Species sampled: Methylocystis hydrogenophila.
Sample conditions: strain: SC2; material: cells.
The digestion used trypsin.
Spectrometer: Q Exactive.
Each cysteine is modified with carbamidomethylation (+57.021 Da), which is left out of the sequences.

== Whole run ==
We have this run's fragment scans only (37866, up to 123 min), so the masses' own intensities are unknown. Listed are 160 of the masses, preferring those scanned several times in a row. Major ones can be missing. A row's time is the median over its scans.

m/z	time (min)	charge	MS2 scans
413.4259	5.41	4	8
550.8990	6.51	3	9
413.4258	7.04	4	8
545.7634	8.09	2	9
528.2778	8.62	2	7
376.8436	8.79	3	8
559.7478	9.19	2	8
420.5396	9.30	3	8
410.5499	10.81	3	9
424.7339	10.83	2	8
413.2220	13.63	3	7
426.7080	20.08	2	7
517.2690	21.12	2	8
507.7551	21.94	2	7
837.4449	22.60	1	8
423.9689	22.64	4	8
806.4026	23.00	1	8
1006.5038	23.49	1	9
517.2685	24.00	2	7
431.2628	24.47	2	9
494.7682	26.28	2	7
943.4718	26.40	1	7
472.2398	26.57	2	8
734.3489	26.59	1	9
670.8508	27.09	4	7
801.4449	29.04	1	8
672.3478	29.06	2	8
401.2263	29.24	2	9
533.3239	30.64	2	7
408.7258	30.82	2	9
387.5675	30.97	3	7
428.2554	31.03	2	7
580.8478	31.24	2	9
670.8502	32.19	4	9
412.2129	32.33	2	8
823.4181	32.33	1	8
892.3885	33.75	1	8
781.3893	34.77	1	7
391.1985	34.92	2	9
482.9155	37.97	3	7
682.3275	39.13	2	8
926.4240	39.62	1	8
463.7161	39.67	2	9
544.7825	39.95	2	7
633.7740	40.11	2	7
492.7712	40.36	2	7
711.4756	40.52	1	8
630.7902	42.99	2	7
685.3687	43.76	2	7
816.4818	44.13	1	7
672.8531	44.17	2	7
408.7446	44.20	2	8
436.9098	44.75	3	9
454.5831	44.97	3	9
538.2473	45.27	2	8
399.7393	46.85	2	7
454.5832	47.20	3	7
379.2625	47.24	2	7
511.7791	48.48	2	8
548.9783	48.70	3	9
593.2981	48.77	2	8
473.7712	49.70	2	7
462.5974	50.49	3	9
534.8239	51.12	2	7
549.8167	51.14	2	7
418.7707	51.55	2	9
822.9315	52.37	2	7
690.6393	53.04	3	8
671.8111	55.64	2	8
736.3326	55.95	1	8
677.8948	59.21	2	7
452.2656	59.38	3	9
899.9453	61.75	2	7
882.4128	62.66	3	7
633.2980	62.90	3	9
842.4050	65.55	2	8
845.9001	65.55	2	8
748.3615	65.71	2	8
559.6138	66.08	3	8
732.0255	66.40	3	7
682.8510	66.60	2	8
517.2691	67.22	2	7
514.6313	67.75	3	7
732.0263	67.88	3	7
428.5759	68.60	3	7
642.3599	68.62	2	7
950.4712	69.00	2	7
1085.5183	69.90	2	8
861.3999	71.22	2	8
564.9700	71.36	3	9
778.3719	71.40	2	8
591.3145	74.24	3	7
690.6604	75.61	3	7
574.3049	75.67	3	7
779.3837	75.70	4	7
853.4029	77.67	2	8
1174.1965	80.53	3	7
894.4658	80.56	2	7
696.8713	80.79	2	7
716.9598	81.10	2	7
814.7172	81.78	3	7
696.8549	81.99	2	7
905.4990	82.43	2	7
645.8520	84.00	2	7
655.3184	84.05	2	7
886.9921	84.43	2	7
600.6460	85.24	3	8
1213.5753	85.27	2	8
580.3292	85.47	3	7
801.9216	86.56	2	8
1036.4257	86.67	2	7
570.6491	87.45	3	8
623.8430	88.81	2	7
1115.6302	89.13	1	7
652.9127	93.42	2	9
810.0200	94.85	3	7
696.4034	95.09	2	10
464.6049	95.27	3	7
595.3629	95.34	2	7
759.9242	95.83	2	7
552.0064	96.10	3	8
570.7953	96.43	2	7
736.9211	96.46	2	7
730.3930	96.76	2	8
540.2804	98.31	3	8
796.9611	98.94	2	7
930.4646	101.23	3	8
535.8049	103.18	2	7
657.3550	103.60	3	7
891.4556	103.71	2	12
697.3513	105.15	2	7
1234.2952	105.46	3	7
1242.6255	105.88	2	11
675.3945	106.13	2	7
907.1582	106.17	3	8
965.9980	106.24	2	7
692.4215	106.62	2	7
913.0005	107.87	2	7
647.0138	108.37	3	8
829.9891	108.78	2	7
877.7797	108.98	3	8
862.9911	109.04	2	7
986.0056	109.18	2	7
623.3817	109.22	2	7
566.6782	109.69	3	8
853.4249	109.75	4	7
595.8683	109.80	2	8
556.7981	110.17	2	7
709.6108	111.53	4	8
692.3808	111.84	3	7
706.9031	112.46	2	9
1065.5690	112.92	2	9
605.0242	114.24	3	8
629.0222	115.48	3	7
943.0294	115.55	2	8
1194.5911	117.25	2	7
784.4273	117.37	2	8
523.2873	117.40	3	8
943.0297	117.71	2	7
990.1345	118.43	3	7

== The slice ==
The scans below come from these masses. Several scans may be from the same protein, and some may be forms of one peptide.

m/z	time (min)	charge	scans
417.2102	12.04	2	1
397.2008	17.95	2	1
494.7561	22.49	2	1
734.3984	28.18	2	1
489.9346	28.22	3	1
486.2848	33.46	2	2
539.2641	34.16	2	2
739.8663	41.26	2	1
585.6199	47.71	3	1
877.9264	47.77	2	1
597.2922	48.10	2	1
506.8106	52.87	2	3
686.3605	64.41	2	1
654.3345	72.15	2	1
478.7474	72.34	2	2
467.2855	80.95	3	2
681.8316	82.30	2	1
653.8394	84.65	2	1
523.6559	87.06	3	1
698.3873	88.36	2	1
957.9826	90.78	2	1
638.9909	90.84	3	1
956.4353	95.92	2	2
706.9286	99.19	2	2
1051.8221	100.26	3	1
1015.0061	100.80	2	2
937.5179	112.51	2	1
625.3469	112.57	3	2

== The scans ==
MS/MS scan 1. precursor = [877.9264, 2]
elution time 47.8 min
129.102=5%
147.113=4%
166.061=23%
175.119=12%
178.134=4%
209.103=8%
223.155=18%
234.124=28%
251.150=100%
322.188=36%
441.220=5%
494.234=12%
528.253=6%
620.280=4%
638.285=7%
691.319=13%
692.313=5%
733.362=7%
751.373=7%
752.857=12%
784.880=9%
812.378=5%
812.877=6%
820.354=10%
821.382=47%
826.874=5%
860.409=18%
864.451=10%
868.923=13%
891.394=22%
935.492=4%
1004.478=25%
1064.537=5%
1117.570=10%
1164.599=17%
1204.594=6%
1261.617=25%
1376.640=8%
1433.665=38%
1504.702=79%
Assigned peaks: [(175.12, "y1"), (209.10, "int(HA)"), (223.16, "a2"), (251.15, "b2"), (322.19, "b3"), (441.22, "y3"), (494.23, "b5"), (528.25, "y4"), (620.28, "b7-H2O"), (638.29, "b7"), (691.32, "y5"), (733.36, "b8-H2O"), (751.37, "b8"), (752.86, "y14^2"), (812.38, "y15-H2O^2"), (812.88, "y15-NH3^2"), (820.35, "y6"), (821.38, "y15^2"), (864.45, "b9"), (868.92, "p-H2O^2"), (891.39, "y7"), (935.49, "b10"), (1004.48, "y8"), (1064.54, "b11"), (1117.57, "y9"), (1204.59, "y10"), (1261.62, "y11"), (1376.64, "y12"), (1433.67, "y13"), (1504.70, "y14")]
Peptide call: LHAGDGSILAEYSHER - very high, 99%

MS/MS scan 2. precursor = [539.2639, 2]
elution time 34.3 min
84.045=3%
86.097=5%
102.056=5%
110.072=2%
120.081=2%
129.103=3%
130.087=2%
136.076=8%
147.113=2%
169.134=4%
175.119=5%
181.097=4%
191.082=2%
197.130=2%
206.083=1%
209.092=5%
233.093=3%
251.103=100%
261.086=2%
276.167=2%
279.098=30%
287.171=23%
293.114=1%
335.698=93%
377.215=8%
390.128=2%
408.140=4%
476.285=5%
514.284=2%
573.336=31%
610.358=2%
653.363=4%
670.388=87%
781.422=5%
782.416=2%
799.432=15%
Assigned peaks: [(84.05, "imm. E-H2O"), (102.06, "imm. E"), (136.08, "imm. Y"), (169.13, "int(PV-CO)"), (175.12, "y1"), (197.13, "int(PV)"), (251.10, "a2"), (261.09, "b2-H2O"), (276.17, "y2"), (279.10, "b2"), (287.17, "y5^2"), (293.11, "int(YE)"), (335.70, "y6^2"), (377.22, "y3"), (390.13, "b3-H2O"), (408.14, "b3"), (476.29, "y4"), (573.34, "y5"), (653.36, "y6-NH3"), (670.39, "y6"), (781.42, "y7-H2O"), (799.43, "y7")]
Peptide call: DYEPPVTTR - very high, 99%

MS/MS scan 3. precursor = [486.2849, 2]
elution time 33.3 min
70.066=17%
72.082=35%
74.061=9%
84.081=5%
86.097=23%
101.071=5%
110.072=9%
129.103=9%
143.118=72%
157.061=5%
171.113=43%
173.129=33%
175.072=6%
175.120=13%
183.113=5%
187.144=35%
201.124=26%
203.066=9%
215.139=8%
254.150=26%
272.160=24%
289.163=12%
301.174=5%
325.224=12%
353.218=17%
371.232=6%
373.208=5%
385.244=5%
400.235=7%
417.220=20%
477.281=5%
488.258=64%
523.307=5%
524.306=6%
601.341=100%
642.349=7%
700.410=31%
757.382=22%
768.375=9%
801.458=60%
Assigned peaks: [(72.08, "imm. V"), (74.06, "imm. T"), (86.10, "imm. L/I"), (101.07, "imm. Q"), (143.12, "a2"), (171.11, "b2"), (173.13, "int(VT-CO)"), (175.12, "y1"), (183.11, "int(VT-H2O)"), (201.12, "int(VT)"), (254.15, "b3-H2O"), (272.16, "b3"), (289.16, "y3"), (301.17, "y6^2"), (353.22, "b4-H2O"), (371.23, "b4"), (385.24, "int(TVLA)"), (417.22, "y4"), (477.28, "p-H2O^2"), (488.26, "y5"), (601.34, "y6"), (700.41, "y7"), (801.46, "y8")]
Peptide call: AVTVLAQGGR - very high, 99%

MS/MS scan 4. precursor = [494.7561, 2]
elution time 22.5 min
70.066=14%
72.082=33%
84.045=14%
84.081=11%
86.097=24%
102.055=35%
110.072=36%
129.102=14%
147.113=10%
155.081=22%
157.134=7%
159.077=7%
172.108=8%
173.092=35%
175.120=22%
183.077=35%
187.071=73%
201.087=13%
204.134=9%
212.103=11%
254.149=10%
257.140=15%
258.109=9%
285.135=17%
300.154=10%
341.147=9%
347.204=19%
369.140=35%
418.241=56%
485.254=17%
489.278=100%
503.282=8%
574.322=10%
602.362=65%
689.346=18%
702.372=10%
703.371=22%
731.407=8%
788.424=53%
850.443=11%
Assigned peaks: [(84.05, "imm. E-H2O"), (86.10, "imm. L/I"), (102.06, "a1"), (159.08, "int(TG)"), (172.11, "y1-NH3"), (173.09, "a2"), (183.08, "b2-H2O"), (187.07, "int(GE)"), (201.09, "b2"), (258.11, "b3"), (300.15, "int(GEL)"), (347.20, "y3"), (369.14, "b4-H2O"), (418.24, "y4"), (489.28, "y5"), (602.36, "y6"), (731.41, "y7"), (788.42, "y8")]
Peptide call: EAGELAATGR[Methyl] - moderate, 70% or something unlisted - very low, 30%

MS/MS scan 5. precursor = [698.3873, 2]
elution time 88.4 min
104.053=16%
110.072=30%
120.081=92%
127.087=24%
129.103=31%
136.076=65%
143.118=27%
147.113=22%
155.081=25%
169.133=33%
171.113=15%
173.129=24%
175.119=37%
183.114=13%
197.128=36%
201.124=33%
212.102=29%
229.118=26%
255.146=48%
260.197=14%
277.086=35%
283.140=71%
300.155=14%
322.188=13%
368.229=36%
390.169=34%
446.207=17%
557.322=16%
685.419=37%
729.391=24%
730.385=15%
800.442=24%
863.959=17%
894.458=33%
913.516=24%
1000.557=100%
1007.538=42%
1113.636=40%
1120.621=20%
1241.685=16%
Assigned peaks: [(110.07, "imm. H"), (120.08, "imm. F"), (127.09, "a2"), (155.08, "b2"), (173.13, "int(IS-CO)"), (175.12, "y1"), (183.11, "int(IS-H2O)"), (201.12, "int(IS)"), (212.10, "b3"), (229.12, "int(LD)"), (255.15, "a4"), (283.14, "b4"), (322.19, "y2"), (557.32, "y9^2"), (685.42, "y5"), (800.44, "y6"), (913.52, "y7"), (1000.56, "y8"), (1113.64, "y9"), (1241.69, "y11")]
Peptide call: GPGAISLDHLLFR - very high, 99%

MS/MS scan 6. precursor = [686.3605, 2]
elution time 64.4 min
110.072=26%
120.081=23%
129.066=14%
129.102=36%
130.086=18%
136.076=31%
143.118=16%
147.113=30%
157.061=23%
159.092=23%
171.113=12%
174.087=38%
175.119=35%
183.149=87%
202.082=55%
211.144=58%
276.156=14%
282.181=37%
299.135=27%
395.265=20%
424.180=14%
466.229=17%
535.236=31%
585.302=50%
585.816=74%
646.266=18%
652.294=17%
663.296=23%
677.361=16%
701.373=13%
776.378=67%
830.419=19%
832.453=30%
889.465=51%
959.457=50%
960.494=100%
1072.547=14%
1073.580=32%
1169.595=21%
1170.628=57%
Assigned peaks: [(129.10, "y1-H2O"), (130.09, "y1-NH3"), (147.11, "y1"), (174.09, "a2"), (183.15, "int(PL-CO)"), (202.08, "b2"), (211.14, "int(PL)"), (276.16, "y2"), (282.18, "int(PLA)"), (299.14, "b3"), (395.27, "int(PLAI)"), (466.23, "b5-NH3"), (535.24, "y5"), (585.82, "y11^2"), (646.27, "y6-NH3"), (663.30, "y6"), (677.36, "p-H2O^2"), (776.38, "y7"), (889.47, "y8"), (960.49, "y9"), (1073.58, "y10"), (1170.63, "y11")]
Peptide call: NSPLAIIQGSDEK - very high, 99%

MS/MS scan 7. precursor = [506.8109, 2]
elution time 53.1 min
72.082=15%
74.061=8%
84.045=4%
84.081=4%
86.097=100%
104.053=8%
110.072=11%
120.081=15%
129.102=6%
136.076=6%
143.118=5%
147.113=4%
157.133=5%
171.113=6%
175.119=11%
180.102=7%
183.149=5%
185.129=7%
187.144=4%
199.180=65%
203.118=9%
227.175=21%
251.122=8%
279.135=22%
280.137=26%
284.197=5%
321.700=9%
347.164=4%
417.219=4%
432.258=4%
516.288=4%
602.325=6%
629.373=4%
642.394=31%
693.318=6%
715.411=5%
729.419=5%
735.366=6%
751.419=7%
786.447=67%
Assigned peaks: [(72.08, "imm. V"), (86.10, "imm. L/I"), (143.12, "int(IG-CO)"), (171.11, "int(IG)"), (175.12, "y1"), (199.18, "a2"), (227.18, "b2"), (284.20, "b3"), (321.70, "y6^2"), (432.26, "y4"), (642.39, "y6"), (729.42, "y7"), (786.45, "y8")]
Peptide call: LIGSPIVSAR - very high, 99%

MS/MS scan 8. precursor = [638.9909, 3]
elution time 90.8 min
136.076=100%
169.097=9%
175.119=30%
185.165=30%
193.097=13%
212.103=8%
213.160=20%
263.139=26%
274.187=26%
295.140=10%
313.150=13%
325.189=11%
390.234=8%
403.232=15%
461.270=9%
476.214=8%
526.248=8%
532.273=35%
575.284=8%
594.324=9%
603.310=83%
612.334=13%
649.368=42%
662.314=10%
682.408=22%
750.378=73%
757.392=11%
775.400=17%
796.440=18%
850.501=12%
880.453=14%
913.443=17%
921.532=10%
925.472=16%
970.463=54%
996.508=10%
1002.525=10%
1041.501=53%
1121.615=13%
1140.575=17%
Assigned peaks: [(136.08, "imm. Y"), (175.12, "y1"), (185.17, "a2"), (212.10, "int(PN)"), (213.16, "b2"), (263.14, "int(YV)"), (274.19, "y2"), (295.14, "int(PNT-H2O)"), (313.15, "int(PNT)"), (403.23, "y3"), (476.21, "int(PNTY)"), (532.27, "y4"), (575.28, "int(PNTYV)"), (594.32, "b6-H2O"), (603.31, "y5"), (612.33, "b6"), (750.38, "y6"), (757.39, "b7-H2O"), (775.40, "b7"), (913.44, "y7"), (970.46, "y8"), (1002.53, "b10"), (1041.50, "y9"), (1140.58, "y10")]
Peptide call: VLSPNTYVAGYFAEEVR - very high, 99%
Further peaks fit a co-eluting peptide: AIRPMLPAAAEFPYTLR, 3+, precursor 639.68. Ions: y5 649.37, b6 682.41, y6 796.44, b8 850.50, b9 921.53, y7 925.47, b11 1121.62

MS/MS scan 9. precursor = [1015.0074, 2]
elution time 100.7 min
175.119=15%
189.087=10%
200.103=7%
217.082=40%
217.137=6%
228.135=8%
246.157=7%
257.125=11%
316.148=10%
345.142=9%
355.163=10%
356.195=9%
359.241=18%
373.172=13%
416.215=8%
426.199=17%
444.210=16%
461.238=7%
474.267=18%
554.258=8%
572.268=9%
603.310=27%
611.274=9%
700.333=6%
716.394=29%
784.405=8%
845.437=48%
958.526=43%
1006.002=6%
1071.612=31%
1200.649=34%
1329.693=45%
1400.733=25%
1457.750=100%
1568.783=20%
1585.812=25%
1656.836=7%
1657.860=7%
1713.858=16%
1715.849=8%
Assigned peaks: [(175.12, "y1"), (189.09, "a2"), (200.10, "int(AQ)"), (217.08, "b2"), (228.14, "int(VGA)"), (246.16, "y2"), (257.13, "int(GAQ)"), (316.15, "b3"), (355.16, "b4-H2O"), (356.20, "int(VGAQ)"), (359.24, "y3"), (373.17, "b4"), (416.22, "a5"), (426.20, "b5-H2O"), (444.21, "b5"), (474.27, "y4"), (554.26, "b6-H2O"), (572.27, "b6"), (603.31, "y5"), (611.27, "b7-H2O"), (700.33, "b8"), (716.39, "y6"), (784.41, "y14-H2O^2"), (845.44, "y7"), (958.53, "y8"), (1006.00, "p-H2O^2"), (1071.61, "y9"), (1200.65, "y10"), (1329.69, "y11"), (1400.73, "y12"), (1457.75, "y13"), (1568.78, "y14-NH3"), (1585.81, "y14"), (1656.84, "y15"), (1713.86, "y16")]
Peptide call: SEVGAQGAEELLQ[Deamidated]IEDLAR - very high, 99%

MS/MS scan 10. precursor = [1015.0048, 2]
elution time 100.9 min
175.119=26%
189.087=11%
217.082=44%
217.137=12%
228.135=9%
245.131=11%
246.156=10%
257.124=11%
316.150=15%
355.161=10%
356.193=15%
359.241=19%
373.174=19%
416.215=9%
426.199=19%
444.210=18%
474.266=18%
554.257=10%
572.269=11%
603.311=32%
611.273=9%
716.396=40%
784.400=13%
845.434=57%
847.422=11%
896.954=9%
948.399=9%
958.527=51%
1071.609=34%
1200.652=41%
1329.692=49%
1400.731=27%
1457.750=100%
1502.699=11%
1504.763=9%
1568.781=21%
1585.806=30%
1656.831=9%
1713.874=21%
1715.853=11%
Assigned peaks: [(175.12, "y1"), (189.09, "a2"), (217.08, "b2"), (228.14, "int(VGA)"), (246.16, "y2"), (257.12, "int(GAQ)"), (316.15, "b3"), (355.16, "b4-H2O"), (356.19, "int(VGAQ)"), (359.24, "y3"), (373.17, "b4"), (416.22, "a5"), (426.20, "b5-H2O"), (444.21, "b5"), (474.27, "y4"), (554.26, "b6-H2O"), (572.27, "b6"), (603.31, "y5"), (611.27, "b7-H2O"), (716.40, "y6"), (784.40, "y14-H2O^2"), (845.43, "y7"), (958.53, "y8"), (1071.61, "y9"), (1200.65, "y10"), (1329.69, "y11"), (1400.73, "y12"), (1457.75, "y13"), (1568.78, "y14-NH3"), (1585.81, "y14"), (1656.83, "y15"), (1713.87, "y16")]
Peptide call: SEVGAQGAEELLEIEDLAR - very high, 99%

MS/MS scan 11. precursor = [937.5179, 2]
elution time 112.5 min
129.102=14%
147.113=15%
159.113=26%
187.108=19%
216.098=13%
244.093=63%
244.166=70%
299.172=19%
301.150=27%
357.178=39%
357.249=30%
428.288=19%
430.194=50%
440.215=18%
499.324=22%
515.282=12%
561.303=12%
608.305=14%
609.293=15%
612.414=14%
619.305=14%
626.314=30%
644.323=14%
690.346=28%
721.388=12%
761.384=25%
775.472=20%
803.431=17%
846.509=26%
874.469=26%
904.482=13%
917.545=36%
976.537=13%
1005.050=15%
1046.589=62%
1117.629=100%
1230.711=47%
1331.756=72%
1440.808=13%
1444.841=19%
Assigned peaks: [(129.10, "y1-H2O"), (147.11, "y1"), (159.11, "a2"), (187.11, "b2"), (216.10, "int(NE-CO)"), (244.09, "int(NE)"), (244.17, "y2"), (301.15, "b3"), (357.18, "int(NEL)"), (357.25, "y3"), (428.29, "y4"), (430.19, "b4"), (499.32, "y5"), (515.28, "y10-NH3^2"), (612.41, "y6"), (626.31, "b6-H2O"), (644.32, "b6"), (775.47, "y7"), (846.51, "y8"), (917.55, "y9"), (1046.59, "y10"), (1117.63, "y11"), (1230.71, "y12"), (1331.76, "y13"), (1444.84, "y14")]
Peptide call: SVNELTLAEAAYLAALPK - very high, 99%

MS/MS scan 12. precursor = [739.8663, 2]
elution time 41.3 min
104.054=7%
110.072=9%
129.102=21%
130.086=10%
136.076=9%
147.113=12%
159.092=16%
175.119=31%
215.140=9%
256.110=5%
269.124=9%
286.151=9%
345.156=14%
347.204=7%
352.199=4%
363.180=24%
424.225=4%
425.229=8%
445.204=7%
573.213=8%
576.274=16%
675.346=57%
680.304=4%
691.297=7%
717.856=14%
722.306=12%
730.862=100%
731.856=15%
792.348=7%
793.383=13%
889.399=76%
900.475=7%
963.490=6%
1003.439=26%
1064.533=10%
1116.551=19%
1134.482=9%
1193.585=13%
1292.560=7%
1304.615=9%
Assigned peaks: [(104.05, "imm. M"), (175.12, "y1"), (215.14, "int(LT)"), (269.12, "b2-NH3"), (286.15, "b2"), (675.35, "y12^2"), (680.30, "y6"), (730.86, "p-H2O^2"), (793.38, "y7"), (900.48, "b8"), (963.49, "y9"), (1064.53, "y10"), (1193.59, "y11"), (1304.62, "b12")]
Peptide call: ERETGLLTAEGM[Oxidation]R - very high, 99%
Further peaks fit a co-eluting peptide: WGTMNPTDGGDATR, 2+, precursor 739.82. Ions: b3 345.16, y3 347.20, y6 576.27, y7 691.30, y8 792.35, y9 889.40, y10 1003.44, y11 1134.48, y13 1292.56

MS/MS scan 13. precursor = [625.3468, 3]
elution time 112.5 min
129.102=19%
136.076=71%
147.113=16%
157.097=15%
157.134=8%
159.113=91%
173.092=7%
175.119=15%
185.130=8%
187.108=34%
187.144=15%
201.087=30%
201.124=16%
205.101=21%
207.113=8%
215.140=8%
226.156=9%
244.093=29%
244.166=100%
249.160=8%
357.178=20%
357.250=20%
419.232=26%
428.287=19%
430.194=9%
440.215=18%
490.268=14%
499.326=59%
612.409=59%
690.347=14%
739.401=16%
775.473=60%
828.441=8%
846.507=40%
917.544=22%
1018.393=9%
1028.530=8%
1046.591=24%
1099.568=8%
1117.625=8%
The same neutral mass as scan 11, at another charge and at about the same time. Recurring here: scan 11's y4, y5, y6, y7, y8, y9, y10 and y11.
Assigned peaks: [(129.10, "y1-H2O"), (136.08, "imm. Y"), (147.11, "y1"), (157.13, "int(LA-CO)"), (159.11, "a2"), (173.09, "int(AE-CO)"), (185.13, "int(LA)"), (187.11, "b2"), (187.14, "int(LT-CO)"), (201.09, "int(AE)"), (215.14, "int(LT)"), (226.16, "y2-H2O"), (244.09, "int(NE)"), (244.17, "y2"), (357.18, "int(NEL)"), (357.25, "y3"), (419.23, "int(AAYL)"), (428.29, "y4"), (430.19, "b4"), (499.33, "y5"), (612.41, "y6"), (739.40, "b7-H2O"), (775.47, "y7"), (828.44, "b8"), (846.51, "y8"), (917.54, "y9"), (1028.53, "b10"), (1046.59, "y10"), (1099.57, "b11"), (1117.63, "y11")]
Peptide call: SVNELTLAEAAYLAALPK - very high, 99%

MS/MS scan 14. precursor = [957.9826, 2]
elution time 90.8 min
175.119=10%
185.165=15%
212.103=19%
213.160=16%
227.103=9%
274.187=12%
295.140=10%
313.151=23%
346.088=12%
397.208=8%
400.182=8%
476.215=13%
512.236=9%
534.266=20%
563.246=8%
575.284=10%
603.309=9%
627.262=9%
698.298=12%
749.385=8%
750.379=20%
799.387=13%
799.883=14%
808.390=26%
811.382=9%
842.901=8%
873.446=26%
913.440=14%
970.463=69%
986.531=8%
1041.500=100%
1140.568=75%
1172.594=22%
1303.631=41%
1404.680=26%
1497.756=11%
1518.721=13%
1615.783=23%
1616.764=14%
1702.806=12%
Same neutral mass as scan 8, in a different charge state and at about the same time. Shared peaks include that scan's y1, y2, y5, y6, y7, y8, y9 and y10.
Assigned peaks: [(175.12, "y1"), (185.17, "a2"), (212.10, "int(PN)"), (213.16, "b2"), (274.19, "y2"), (295.14, "int(PNT-H2O)"), (313.15, "int(PNT)"), (400.18, "int(SPNT)"), (476.22, "int(PNTY)"), (575.28, "int(PNTYV)"), (603.31, "y5"), (750.38, "y6"), (799.39, "y14-H2O^2"), (799.88, "y14-NH3^2"), (808.39, "y14^2"), (842.90, "y15-H2O^2"), (913.44, "y7"), (970.46, "y8"), (1041.50, "y9"), (1140.57, "y10"), (1303.63, "y11"), (1404.68, "y12"), (1518.72, "y13"), (1615.78, "y14"), (1702.81, "y15")]
Peptide call: VLSPNTYVAGYFAEEVR - very high, 99%

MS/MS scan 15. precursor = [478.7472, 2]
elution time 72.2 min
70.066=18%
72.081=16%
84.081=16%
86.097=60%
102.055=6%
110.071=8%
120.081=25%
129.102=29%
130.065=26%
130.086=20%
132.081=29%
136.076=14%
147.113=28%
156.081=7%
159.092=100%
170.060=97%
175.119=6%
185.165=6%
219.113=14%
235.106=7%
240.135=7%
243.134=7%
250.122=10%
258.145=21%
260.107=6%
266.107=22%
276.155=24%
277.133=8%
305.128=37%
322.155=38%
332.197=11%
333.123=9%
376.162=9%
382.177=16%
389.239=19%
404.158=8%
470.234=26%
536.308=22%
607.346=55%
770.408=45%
Assigned peaks: [(84.08, "imm. K-NH3"), (86.10, "imm. L/I"), (102.06, "imm. E"), (120.08, "imm. F"), (129.10, "y1-H2O"), (130.09, "y1-NH3"), (136.08, "imm. Y"), (147.11, "y1"), (159.09, "imm. W"), (219.11, "int(AF)"), (235.11, "int(YA)"), (243.13, "int(LE)"), (258.15, "y2-H2O"), (276.16, "y2"), (322.16, "a2"), (332.20, "int(AFL)"), (382.18, "int(YAF)"), (389.24, "y3"), (470.23, "p-NH3^2"), (536.31, "y4"), (607.35, "y5"), (770.41, "y6")]
Peptide call: WYAFLEK - very high, 99%

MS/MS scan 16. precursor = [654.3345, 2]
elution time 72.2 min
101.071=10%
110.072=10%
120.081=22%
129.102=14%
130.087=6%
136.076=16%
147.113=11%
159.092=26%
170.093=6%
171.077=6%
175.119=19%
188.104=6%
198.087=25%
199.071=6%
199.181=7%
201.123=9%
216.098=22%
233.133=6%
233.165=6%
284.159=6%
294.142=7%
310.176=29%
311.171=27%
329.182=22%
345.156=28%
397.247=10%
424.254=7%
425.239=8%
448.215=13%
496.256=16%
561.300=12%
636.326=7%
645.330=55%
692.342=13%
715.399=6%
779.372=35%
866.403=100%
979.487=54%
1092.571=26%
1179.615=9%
Assigned peaks: [(101.07, "a1"), (175.12, "y1"), (188.10, "a2"), (198.09, "b2-H2O"), (199.07, "b2-NH3"), (201.12, "int(SI)"), (216.10, "b2"), (311.17, "b3-H2O"), (329.18, "b3"), (424.25, "b4-H2O"), (425.24, "b4-NH3"), (448.22, "y4"), (561.30, "y5"), (645.33, "p-H2O^2"), (692.34, "y6"), (779.37, "y7"), (866.40, "y8"), (979.49, "y9"), (1092.57, "y10"), (1179.62, "y11")]
Peptide call: QSIISSMISGER - very high, 99%

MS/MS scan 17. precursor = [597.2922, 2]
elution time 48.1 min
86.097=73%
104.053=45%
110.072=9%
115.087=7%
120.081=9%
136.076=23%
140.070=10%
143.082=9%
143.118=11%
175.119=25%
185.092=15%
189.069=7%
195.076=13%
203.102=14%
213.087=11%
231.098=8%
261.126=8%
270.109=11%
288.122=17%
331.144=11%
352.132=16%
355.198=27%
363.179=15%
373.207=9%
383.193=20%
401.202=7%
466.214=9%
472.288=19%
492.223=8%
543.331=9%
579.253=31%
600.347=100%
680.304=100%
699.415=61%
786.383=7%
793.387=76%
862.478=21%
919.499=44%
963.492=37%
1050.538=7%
Relative to scan 12, the neutral mass is about 285.15 Da lighter. The peaks in common include scan 12's y1, y6, y7 and y9.
Assigned peaks: [(86.10, "imm. L/I"), (104.05, "imm. M"), (175.12, "y1"), (203.10, "a2"), (213.09, "b2-H2O"), (231.10, "b2"), (270.11, "b3-H2O"), (288.12, "b3"), (373.21, "a4"), (383.19, "b4-H2O"), (401.20, "b4"), (579.25, "y5"), (680.30, "y6"), (793.39, "y7"), (963.49, "y9")]
Peptide call: ETGLLTAEGM[Oxidation]R - very high, 99%

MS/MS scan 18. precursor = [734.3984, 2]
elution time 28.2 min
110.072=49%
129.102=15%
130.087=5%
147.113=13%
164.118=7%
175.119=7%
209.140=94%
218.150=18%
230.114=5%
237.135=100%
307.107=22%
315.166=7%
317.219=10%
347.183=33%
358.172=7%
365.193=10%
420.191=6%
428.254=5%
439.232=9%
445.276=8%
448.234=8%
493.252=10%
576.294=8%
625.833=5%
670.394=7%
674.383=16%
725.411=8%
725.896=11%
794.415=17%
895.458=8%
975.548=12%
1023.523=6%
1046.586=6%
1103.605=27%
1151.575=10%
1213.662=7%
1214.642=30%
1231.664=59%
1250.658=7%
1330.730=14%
Assigned peaks: [(110.07, "imm. H"), (129.10, "y1-H2O"), (130.09, "y1-NH3"), (147.11, "y1"), (209.14, "a2"), (218.15, "y2"), (230.11, "int(TQ)"), (237.14, "b2"), (317.22, "y3"), (347.18, "b3-H2O"), (358.17, "int(TQQ)"), (365.19, "b3"), (428.25, "y4-NH3"), (439.23, "b9-H2O^2"), (445.28, "y4"), (448.23, "b9^2"), (493.25, "b5"), (576.29, "b11^2"), (625.83, "b12^2"), (674.38, "y6"), (794.42, "b8"), (895.46, "b9"), (975.55, "y9"), (1023.52, "b10"), (1046.59, "y10"), (1103.61, "y11"), (1151.58, "b11"), (1213.66, "y12-H2O"), (1214.64, "y12-NH3"), (1231.66, "y12"), (1250.66, "b12"), (1330.73, "y13")]
Peptide call: HVQGASTITQQVAK - very high, 99%

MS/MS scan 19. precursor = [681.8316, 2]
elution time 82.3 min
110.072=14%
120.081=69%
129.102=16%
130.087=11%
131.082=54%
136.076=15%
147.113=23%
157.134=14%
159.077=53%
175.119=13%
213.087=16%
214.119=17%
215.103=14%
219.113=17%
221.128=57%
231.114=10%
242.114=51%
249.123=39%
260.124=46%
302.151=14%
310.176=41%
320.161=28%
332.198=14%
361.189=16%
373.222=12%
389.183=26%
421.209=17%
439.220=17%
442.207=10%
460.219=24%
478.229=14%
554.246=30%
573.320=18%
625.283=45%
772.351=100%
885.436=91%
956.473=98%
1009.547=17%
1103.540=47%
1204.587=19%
Assigned peaks: [(120.08, "imm. F"), (129.10, "y1-H2O"), (130.09, "y1-NH3"), (131.08, "a2"), (136.08, "imm. Y"), (147.11, "y1"), (159.08, "b2"), (219.11, "int(FA)"), (221.13, "int(TF-CO)"), (231.11, "int(TF-H2O)"), (242.11, "b3-H2O"), (249.12, "int(TF)"), (260.12, "b3"), (302.15, "int(ATF-H2O)"), (310.18, "y2"), (320.16, "int(ATF)"), (332.20, "int(FAL)"), (389.18, "b4-H2O"), (421.21, "y3-H2O"), (439.22, "y3"), (460.22, "b5-H2O"), (478.23, "b5"), (554.25, "y4"), (625.28, "y5"), (772.35, "y6"), (885.44, "y7"), (956.47, "y8"), (1103.54, "y9"), (1204.59, "y10")]
Peptide call: SATFALFADEYK - very high, 99%

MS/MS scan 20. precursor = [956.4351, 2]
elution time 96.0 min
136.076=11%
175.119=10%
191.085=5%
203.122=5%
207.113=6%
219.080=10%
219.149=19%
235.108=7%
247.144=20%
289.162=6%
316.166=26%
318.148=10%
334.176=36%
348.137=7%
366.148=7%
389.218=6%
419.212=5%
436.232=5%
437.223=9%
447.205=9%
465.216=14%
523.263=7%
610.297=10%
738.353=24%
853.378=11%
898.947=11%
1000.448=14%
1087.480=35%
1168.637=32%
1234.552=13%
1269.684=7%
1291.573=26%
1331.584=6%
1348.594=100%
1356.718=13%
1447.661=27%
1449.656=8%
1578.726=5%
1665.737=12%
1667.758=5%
Assigned peaks: [(175.12, "y1"), (191.09, "int(SM-CO)"), (207.11, "int(FS-CO)"), (219.08, "int(SM)"), (219.15, "a2"), (235.11, "int(FS)"), (247.14, "b2"), (289.16, "y2"), (316.17, "b3-H2O"), (318.15, "int(SMV)"), (334.18, "b3"), (348.14, "int(FSM-H2O)"), (366.15, "int(FSM)"), (436.23, "y3"), (437.22, "a4"), (447.21, "b4-H2O"), (465.22, "b4"), (523.26, "y4"), (610.30, "y5"), (738.35, "y6"), (853.38, "y7"), (1000.45, "y8"), (1087.48, "y9"), (1234.55, "y10"), (1291.57, "y11"), (1348.59, "y12"), (1447.66, "y13"), (1665.74, "y15")]
Peptide call: VFSMVGGFSFDQSSFNR - very high, 99%

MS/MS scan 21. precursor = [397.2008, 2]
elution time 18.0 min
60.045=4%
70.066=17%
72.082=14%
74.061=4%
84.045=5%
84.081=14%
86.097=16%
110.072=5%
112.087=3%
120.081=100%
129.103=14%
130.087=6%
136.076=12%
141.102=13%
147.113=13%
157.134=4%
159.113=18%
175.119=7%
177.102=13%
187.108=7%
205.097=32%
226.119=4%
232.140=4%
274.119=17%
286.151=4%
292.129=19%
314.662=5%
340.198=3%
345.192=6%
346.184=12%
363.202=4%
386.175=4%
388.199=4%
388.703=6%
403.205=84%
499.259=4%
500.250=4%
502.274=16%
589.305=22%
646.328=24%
Assigned peaks: [(60.05, "imm. S"), (72.08, "imm. V"), (112.09, "imm. R-NH3"), (120.08, "imm. F"), (159.11, "int(SV-CO)"), (175.12, "y1"), (177.10, "a2"), (187.11, "int(SV)"), (205.10, "b2"), (232.14, "y2"), (274.12, "b3-H2O"), (286.15, "y7-H2O^2"), (292.13, "b3"), (314.66, "y8-H2O^2"), (346.18, "y4"), (386.18, "y5-NH3"), (388.20, "p-H2O^2"), (403.21, "y5"), (502.27, "y6"), (589.31, "y7"), (646.33, "y8")]
Peptide call: FGSVGGGGR - very high, 99%

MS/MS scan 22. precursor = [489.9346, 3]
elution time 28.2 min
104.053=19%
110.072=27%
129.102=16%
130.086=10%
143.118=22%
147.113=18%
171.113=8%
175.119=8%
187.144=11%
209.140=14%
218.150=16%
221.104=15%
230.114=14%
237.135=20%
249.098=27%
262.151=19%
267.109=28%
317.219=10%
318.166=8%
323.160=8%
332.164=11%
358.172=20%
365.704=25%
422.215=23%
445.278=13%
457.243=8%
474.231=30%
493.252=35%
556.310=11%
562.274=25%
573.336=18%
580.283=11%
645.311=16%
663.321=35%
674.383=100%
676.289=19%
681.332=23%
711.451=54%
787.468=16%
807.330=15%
Same neutral mass as scan 18, at another charge and at about the same time. The peaks in common include that scan's b2, b5, y1, y2, y3, y4 and y6.
Assigned peaks: [(110.07, "imm. H"), (129.10, "y1-H2O"), (130.09, "y1-NH3"), (143.12, "int(VA-CO)"), (147.11, "y1"), (171.11, "int(VA)"), (209.14, "a2"), (218.15, "y2"), (230.11, "int(TQ)"), (237.14, "b2"), (317.22, "y3"), (332.16, "b7-H2O^2"), (358.17, "int(TQQ)"), (422.22, "b4"), (445.28, "y4"), (457.24, "int(TQQV)"), (493.25, "b5"), (556.31, "y5-NH3"), (562.27, "b6-H2O"), (573.34, "y5"), (580.28, "b6"), (663.32, "b7-H2O"), (674.38, "y6"), (681.33, "b7"), (787.47, "y7")]
Peptide call: HVQGASTITQQVAK - very high, 99%

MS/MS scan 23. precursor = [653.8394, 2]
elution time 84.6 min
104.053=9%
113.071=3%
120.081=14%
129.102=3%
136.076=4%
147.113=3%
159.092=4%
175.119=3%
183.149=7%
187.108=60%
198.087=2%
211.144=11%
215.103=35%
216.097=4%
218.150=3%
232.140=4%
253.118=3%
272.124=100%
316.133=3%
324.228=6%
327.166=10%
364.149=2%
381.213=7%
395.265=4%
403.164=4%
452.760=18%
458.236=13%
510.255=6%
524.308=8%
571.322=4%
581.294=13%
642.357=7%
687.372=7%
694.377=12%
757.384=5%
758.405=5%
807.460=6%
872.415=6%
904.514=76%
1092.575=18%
Assigned peaks: [(104.05, "imm. M"), (129.10, "y1-H2O"), (136.08, "imm. Y"), (147.11, "y1"), (183.15, "int(PL-CO)"), (187.11, "a2"), (211.14, "int(PL)"), (215.10, "b2"), (218.15, "y2"), (272.12, "b3"), (324.23, "int(PLI)"), (364.15, "int(AEY)"), (381.21, "y3"), (395.27, "int(PLIA)"), (403.16, "b4"), (452.76, "y8^2"), (510.26, "y4"), (524.31, "int(PLIAE)"), (581.29, "y5"), (687.37, "int(PLIAEY)"), (694.38, "y6"), (807.46, "y7"), (904.51, "y8"), (1092.58, "y10")]
Peptide call: DVGMPLIAEYAK - very high, 99%

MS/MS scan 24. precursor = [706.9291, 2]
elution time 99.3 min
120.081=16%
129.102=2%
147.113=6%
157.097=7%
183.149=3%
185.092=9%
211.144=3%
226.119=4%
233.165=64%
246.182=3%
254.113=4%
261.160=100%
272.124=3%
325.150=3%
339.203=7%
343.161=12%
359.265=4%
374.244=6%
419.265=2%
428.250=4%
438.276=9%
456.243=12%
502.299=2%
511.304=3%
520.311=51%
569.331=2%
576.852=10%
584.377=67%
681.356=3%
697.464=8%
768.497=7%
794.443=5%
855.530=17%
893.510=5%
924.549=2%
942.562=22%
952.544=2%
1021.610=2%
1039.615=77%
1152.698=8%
Assigned peaks: [(120.08, "imm. F"), (129.10, "y1-H2O"), (147.11, "y1"), (157.10, "int(PS-CO)"), (183.15, "int(LP-CO)"), (185.09, "int(PS)"), (211.14, "int(LP)"), (226.12, "int(PQ)"), (233.17, "a2"), (246.18, "y2"), (254.11, "int(PSS-H2O)"), (261.16, "b2"), (272.12, "int(PSS)"), (339.20, "int(IPQ)"), (343.16, "int(PSSA)"), (359.27, "y3"), (374.24, "b3"), (419.27, "y8-H2O^2"), (456.24, "int(PSSAI)"), (511.30, "y10-H2O^2"), (520.31, "y10^2"), (576.85, "y11^2"), (584.38, "y5"), (697.46, "y6"), (768.50, "y7"), (855.53, "y8"), (924.55, "y9-H2O"), (942.56, "y9"), (1021.61, "y10-H2O"), (1039.62, "y10"), (1152.70, "y11")]
Peptide call: LFLPSSAIPQLVK - very high, 99%

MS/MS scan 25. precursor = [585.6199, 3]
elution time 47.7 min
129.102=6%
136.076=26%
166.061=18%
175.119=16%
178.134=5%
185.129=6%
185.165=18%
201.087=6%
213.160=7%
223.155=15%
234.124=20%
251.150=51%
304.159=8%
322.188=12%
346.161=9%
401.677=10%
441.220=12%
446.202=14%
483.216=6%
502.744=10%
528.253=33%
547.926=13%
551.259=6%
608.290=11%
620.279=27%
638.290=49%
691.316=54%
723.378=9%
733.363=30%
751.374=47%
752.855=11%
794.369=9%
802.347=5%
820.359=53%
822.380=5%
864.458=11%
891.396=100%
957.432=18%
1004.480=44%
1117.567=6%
Same neutral mass as scan 1, in a different charge state and at about the same time. The peaks in common include scan 1's y3, y4, y5, y6, y7, y8, y9 and y14^2.
Assigned peaks: [(136.08, "imm. Y"), (175.12, "y1"), (185.13, "int(LA)"), (201.09, "int(AE)"), (223.16, "a2"), (251.15, "b2"), (304.16, "y2"), (322.19, "b3"), (346.16, "y5^2"), (401.68, "y6-H2O^2"), (441.22, "y3"), (446.20, "y7^2"), (502.74, "y8^2"), (528.25, "y4"), (547.93, "y15^3"), (551.26, "b6"), (620.28, "b7-H2O"), (638.29, "b7"), (691.32, "y5"), (723.38, "a8"), (733.36, "b8-H2O"), (751.37, "b8"), (752.86, "y14^2"), (802.35, "y6-H2O"), (820.36, "y6"), (864.46, "b9"), (891.40, "y7"), (1004.48, "y8"), (1117.57, "y9")]
Peptide call: LHAGDGSILAEYSHER - very high, 99%

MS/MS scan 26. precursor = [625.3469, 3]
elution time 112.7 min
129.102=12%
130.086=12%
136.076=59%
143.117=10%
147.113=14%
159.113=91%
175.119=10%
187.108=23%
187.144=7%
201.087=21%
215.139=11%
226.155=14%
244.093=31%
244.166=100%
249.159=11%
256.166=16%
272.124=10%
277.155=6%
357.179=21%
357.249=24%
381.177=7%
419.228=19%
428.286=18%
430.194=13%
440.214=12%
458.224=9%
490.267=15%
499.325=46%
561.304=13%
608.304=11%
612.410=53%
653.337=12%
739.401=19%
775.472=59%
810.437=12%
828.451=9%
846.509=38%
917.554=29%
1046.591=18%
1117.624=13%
Same precursor as scan 13 and at about the same time. Recurring here: scan 13's y4, y5, y6, y7, y8, y9, y10 and y11.
Assigned peaks: [(129.10, "y1-H2O"), (130.09, "y1-NH3"), (136.08, "imm. Y"), (147.11, "y1"), (159.11, "a2"), (187.11, "b2"), (187.14, "int(LT-CO)"), (201.09, "int(AE)"), (215.14, "int(LT)"), (226.16, "y2-H2O"), (244.09, "int(NE)"), (244.17, "y2"), (249.16, "int(YL-CO)"), (256.17, "int(LAA)"), (272.12, "int(AEA)"), (277.16, "int(YL)"), (357.18, "int(NEL)"), (357.25, "y3"), (419.23, "int(AAYL)"), (428.29, "y4"), (430.19, "b4"), (458.22, "int(NELT)"), (499.33, "y5"), (612.41, "y6"), (739.40, "b7-H2O"), (775.47, "y7"), (810.44, "b8-H2O"), (828.45, "b8"), (846.51, "y8"), (917.55, "y9"), (1046.59, "y10"), (1117.62, "y11")]
Peptide call: SVNELTLAEAAYLAALPK - very high, 99%

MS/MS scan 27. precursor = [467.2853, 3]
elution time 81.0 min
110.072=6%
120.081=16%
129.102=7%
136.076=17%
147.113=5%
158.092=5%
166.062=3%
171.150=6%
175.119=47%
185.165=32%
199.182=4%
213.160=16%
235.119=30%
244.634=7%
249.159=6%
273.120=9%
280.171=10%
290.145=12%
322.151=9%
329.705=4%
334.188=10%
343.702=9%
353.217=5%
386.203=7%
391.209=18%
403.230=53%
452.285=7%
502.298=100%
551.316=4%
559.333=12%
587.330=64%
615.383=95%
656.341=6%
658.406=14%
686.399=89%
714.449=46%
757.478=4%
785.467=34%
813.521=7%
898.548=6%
Assigned peaks: [(110.07, "imm. H"), (158.09, "y1-NH3"), (175.12, "y1"), (185.17, "int(VL-CO)"), (213.16, "int(VL)"), (235.12, "b2"), (244.63, "b5^2"), (273.12, "y2-NH3"), (290.15, "y2"), (334.19, "b3"), (343.70, "b7^2"), (353.22, "int(VGPV)"), (386.20, "y3-NH3"), (391.21, "b4"), (403.23, "y3"), (502.30, "y4"), (559.33, "a6"), (587.33, "b6"), (615.38, "y5"), (658.41, "a7"), (686.40, "b7"), (714.45, "y6"), (785.47, "b8"), (813.52, "y7"), (898.55, "b9")]
Peptide call: PHVGPVVVLVLDR - very high, 99%

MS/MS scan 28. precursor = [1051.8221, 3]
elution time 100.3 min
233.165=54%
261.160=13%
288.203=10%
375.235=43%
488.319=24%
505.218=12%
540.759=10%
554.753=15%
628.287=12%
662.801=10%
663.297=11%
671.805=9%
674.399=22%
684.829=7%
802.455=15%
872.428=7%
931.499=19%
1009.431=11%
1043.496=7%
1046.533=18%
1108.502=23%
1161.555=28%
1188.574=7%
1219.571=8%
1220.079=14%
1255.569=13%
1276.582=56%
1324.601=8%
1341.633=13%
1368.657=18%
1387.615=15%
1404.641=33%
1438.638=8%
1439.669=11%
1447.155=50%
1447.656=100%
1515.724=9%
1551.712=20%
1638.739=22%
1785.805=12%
Assigned peaks: [(233.17, "a2"), (261.16, "b2"), (288.20, "y2"), (375.24, "y3"), (488.32, "y4"), (674.40, "y5"), (684.83, "b12^2"), (802.46, "y6"), (872.43, "b7"), (931.50, "y7"), (1046.53, "y8"), (1161.56, "y9"), (1219.57, "y20^2"), (1220.08, "y20^2 iso1"), (1276.58, "y10"), (1368.66, "b12"), (1387.62, "y11-NH3"), (1404.64, "y11"), (1438.64, "y24-NH3^2"), (1447.16, "y24^2"), (1447.66, "y24^2 iso1"), (1515.72, "b13"), (1551.71, "y12"), (1638.74, "y13"), (1785.81, "y14")]
Peptide call: FLPDQDRPNEGVFSFQDDDEQWLSLR - very high, 99%

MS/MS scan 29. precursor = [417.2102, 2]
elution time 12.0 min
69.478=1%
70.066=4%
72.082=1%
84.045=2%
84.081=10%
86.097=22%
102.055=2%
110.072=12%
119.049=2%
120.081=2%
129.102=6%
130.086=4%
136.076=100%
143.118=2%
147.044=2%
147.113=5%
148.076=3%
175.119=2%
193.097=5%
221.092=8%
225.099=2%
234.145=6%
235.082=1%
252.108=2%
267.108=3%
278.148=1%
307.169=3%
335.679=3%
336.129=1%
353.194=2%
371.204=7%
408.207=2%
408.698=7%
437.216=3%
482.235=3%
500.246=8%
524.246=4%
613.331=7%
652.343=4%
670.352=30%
Assigned peaks: [(84.05, "imm. E-H2O"), (84.08, "imm. K-NH3"), (86.10, "imm. L/I"), (102.06, "imm. E"), (110.07, "imm. H"), (129.10, "y1-H2O"), (130.09, "y1-NH3"), (136.08, "imm. Y"), (147.11, "y1"), (193.10, "a2"), (221.09, "b2"), (225.10, "int(HS)"), (234.15, "y2"), (267.11, "int(EH)"), (307.17, "y5^2"), (335.68, "y6^2"), (353.19, "y3-H2O"), (371.20, "y3"), (408.21, "p-H2O^2"), (408.70, "p-NH3^2"), (437.22, "int(GIEH)"), (482.24, "y4-H2O"), (500.25, "y4"), (613.33, "y5"), (652.34, "y6-H2O"), (670.35, "y6")]
Peptide call: YGIEHSK - very high, 99%

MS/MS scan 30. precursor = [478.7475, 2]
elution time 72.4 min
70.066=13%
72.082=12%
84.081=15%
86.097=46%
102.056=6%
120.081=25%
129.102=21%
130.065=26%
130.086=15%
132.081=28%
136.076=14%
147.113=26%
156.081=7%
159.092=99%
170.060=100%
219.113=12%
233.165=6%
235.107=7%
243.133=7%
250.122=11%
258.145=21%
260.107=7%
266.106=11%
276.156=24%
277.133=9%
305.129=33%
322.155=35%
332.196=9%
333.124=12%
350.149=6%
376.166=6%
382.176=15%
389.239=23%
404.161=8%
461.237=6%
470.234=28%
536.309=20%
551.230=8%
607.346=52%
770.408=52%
The same precursor as scan 15 and at about the same time. Recurring here: that scan's y1, y2, y3, y4, y5 and y6.
Assigned peaks: [(84.08, "imm. K-NH3"), (86.10, "imm. L/I"), (102.06, "imm. E"), (120.08, "imm. F"), (129.10, "y1-H2O"), (130.09, "y1-NH3"), (136.08, "imm. Y"), (147.11, "y1"), (159.09, "imm. W"), (219.11, "int(AF)"), (235.11, "int(YA)"), (243.13, "int(LE)"), (258.15, "y2-H2O"), (276.16, "y2"), (322.16, "a2"), (332.20, "int(AFL)"), (350.15, "b2"), (382.18, "int(YAF)"), (389.24, "y3"), (461.24, "int(AFLE)"), (470.23, "p-NH3^2"), (536.31, "y4"), (607.35, "y5"), (770.41, "y6")]
Peptide call: WYAFLEK - very high, 99%

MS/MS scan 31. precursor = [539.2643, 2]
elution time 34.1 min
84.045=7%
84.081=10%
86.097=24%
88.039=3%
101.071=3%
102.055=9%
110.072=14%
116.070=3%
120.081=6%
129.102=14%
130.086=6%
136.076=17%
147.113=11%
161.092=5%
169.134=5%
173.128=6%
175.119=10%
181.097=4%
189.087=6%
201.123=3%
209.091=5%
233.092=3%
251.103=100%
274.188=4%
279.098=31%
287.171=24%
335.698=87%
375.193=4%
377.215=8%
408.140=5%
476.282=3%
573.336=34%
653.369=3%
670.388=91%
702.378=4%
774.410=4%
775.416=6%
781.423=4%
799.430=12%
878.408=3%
The same precursor as scan 2 and at about the same time. Recurring here: scan 2's y1, y3, y4, y5, y5^2, y6, y6^2 and y7.
Assigned peaks: [(84.05, "imm. E-H2O"), (88.04, "a1"), (102.06, "imm. E"), (136.08, "imm. Y"), (173.13, "int(VT-CO)"), (175.12, "y1"), (201.12, "int(VT)"), (251.10, "a2"), (279.10, "b2"), (287.17, "y5^2"), (335.70, "y6^2"), (377.22, "y3"), (408.14, "b3"), (476.28, "y4"), (573.34, "y5"), (670.39, "y6"), (781.42, "y7-H2O"), (799.43, "y7")]
Peptide call: DYEPPVTTR - very high, 99%

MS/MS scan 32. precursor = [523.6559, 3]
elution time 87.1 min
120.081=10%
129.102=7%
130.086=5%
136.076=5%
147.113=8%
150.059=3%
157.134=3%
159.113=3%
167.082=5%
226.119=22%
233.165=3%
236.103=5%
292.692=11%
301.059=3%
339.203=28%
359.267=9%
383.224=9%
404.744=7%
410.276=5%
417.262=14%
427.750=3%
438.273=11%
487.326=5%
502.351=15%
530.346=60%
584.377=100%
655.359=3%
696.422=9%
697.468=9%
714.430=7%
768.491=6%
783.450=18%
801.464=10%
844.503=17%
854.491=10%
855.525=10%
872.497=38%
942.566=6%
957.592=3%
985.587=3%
Against scan 24, this peptide measures about 156.10 Da heavier. The peaks in common include scan 24's y1, y3, y5, y6, y7, y8 and y9. Moved by the same mass: scan 24's b2 to 417.26 (b3 here), b3 to 530.35 (b4 here).
Assigned peaks: [(120.08, "imm. F"), (129.10, "y1-H2O"), (130.09, "y1-NH3"), (147.11, "y1"), (226.12, "int(PQ)"), (292.69, "y5^2"), (339.20, "int(IPQ)"), (359.27, "y3"), (417.26, "b3"), (427.75, "b8-H2O^2"), (438.27, "int(PQLV)"), (487.33, "y4"), (502.35, "a4"), (530.35, "b4"), (584.38, "y5"), (696.42, "b6-H2O"), (697.47, "y6"), (714.43, "b6"), (768.49, "y7"), (783.45, "b7-H2O"), (801.46, "b7"), (844.50, "a8"), (854.49, "b8-H2O"), (855.53, "y8"), (872.50, "b8"), (942.57, "y9"), (957.59, "a9"), (985.59, "b9")]
Peptide call: RLFLPSSAIPQLVK - very high, 99%

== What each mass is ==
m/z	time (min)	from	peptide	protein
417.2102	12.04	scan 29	YGIEHSK	Penicillin-binding protein 1A (A0ABX6ELZ7)
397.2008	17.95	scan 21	FGSVGGGGR	hisS
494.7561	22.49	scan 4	EAGELAATGR[Methyl] (uncertain)	hisS, if the peptide is right
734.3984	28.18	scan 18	HVQGASTITQQVAK	Penicillin-binding protein 1A (A0ABX6ELZ7)
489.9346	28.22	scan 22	HVQGASTITQQVAK	Penicillin-binding protein 1A (A0ABX6ELZ7)
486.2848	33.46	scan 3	AVTVLAQGGR	Penicillin-binding protein 1A (A0ABX6ELZ7)
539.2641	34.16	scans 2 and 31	DYEPPVTTR	Penicillin-binding protein 1A (A0ABX6ELZ7)
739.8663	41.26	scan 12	ERETGLLTAEGM[Oxidation]R	Penicillin-binding protein 1A (A0ABX6ELZ7)
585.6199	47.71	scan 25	LHAGDGSILAEYSHER	Penicillin-binding protein 1A (A0ABX6ELZ7)
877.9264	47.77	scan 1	LHAGDGSILAEYSHER	Penicillin-binding protein 1A (A0ABX6ELZ7)
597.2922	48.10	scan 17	ETGLLTAEGM[Oxidation]R	Penicillin-binding protein 1A (A0ABX6ELZ7)
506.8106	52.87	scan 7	LIGSPIVSAR	hisS
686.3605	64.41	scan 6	NSPLAIIQGSDEK	hisS
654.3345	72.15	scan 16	QSIISSMISGER	cybH
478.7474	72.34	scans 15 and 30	WYAFLEK	cybH
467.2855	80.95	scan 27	PHVGPVVVLVLDR	hisS
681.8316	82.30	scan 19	SATFALFADEYK	DoxX family membrane protein (A0ABX6EFW4)
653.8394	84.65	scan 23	DVGMPLIAEYAK	Penicillin-binding protein 1A (A0ABX6ELZ7)
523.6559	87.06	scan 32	RLFLPSSAIPQLVK	Penicillin-binding protein 1A (A0ABX6ELZ7)
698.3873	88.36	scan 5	GPGAISLDHLLFR	DoxX family membrane protein (A0ABX6EFW4)
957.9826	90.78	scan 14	VLSPNTYVAGYFAEEVR	Penicillin-binding protein 1A (A0ABX6ELZ7)
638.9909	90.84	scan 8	VLSPNTYVAGYFAEEVR	Penicillin-binding protein 1A (A0ABX6ELZ7)
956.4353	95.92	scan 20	VFSMVGGFSFDQSSFNR	Penicillin-binding protein 1A (A0ABX6ELZ7)
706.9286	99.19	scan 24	LFLPSSAIPQLVK	Penicillin-binding protein 1A (A0ABX6ELZ7)
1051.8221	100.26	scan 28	FLPDQDRPNEGVFSFQDDDEQWLSLR	hisS
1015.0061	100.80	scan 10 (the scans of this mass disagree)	SEVGAQGAEELLEIEDLAR	hisS
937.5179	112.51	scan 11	SVNELTLAEAAYLAALPK	Penicillin-binding protein 1A (A0ABX6ELZ7)
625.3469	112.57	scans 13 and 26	SVNELTLAEAAYLAALPK	Penicillin-binding protein 1A (A0ABX6ELZ7)

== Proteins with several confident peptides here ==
- Scans 1, 2, 3, 8, 11, 12, 13, 14, 17, 18, 20, 22, 23, 24, 25, 26, 29, 31 and 32: 13 peptides of Penicillin-binding protein 1A (F7D13_13975, A0ABX6ELZ7, Methylocystis rosea). These scans cover residues 45-83, 108-131, 191-208, 258-274, 381-393, 443-459, 523-529 and 539-550 of its 801 residues.
- Scans 5 and 19: 2 peptides of DoxX family membrane protein (F7D13_01720, A0ABX6EFW4, Methylocystis rosea). These scans cover residues 63-74 and 145-157 of its 164 residues.
- Scans 6, 7, 9, 10, 21, 27 and 28: 7 peptides of Histidine--tRNA ligase (hisS, A0ABX6EJ14, Methylocystis rosea) or of its close relatives. Scan 4 may belong here too.
- Scans 15, 16 and 30: 2 peptides of Probable Ni/Fe-hydrogenase B-type cytochrome subunit (cybH, A0A3G8M8X2, Methylocystis rosea). These scans cover residues 123-129 and 222-233 of its 239 residues.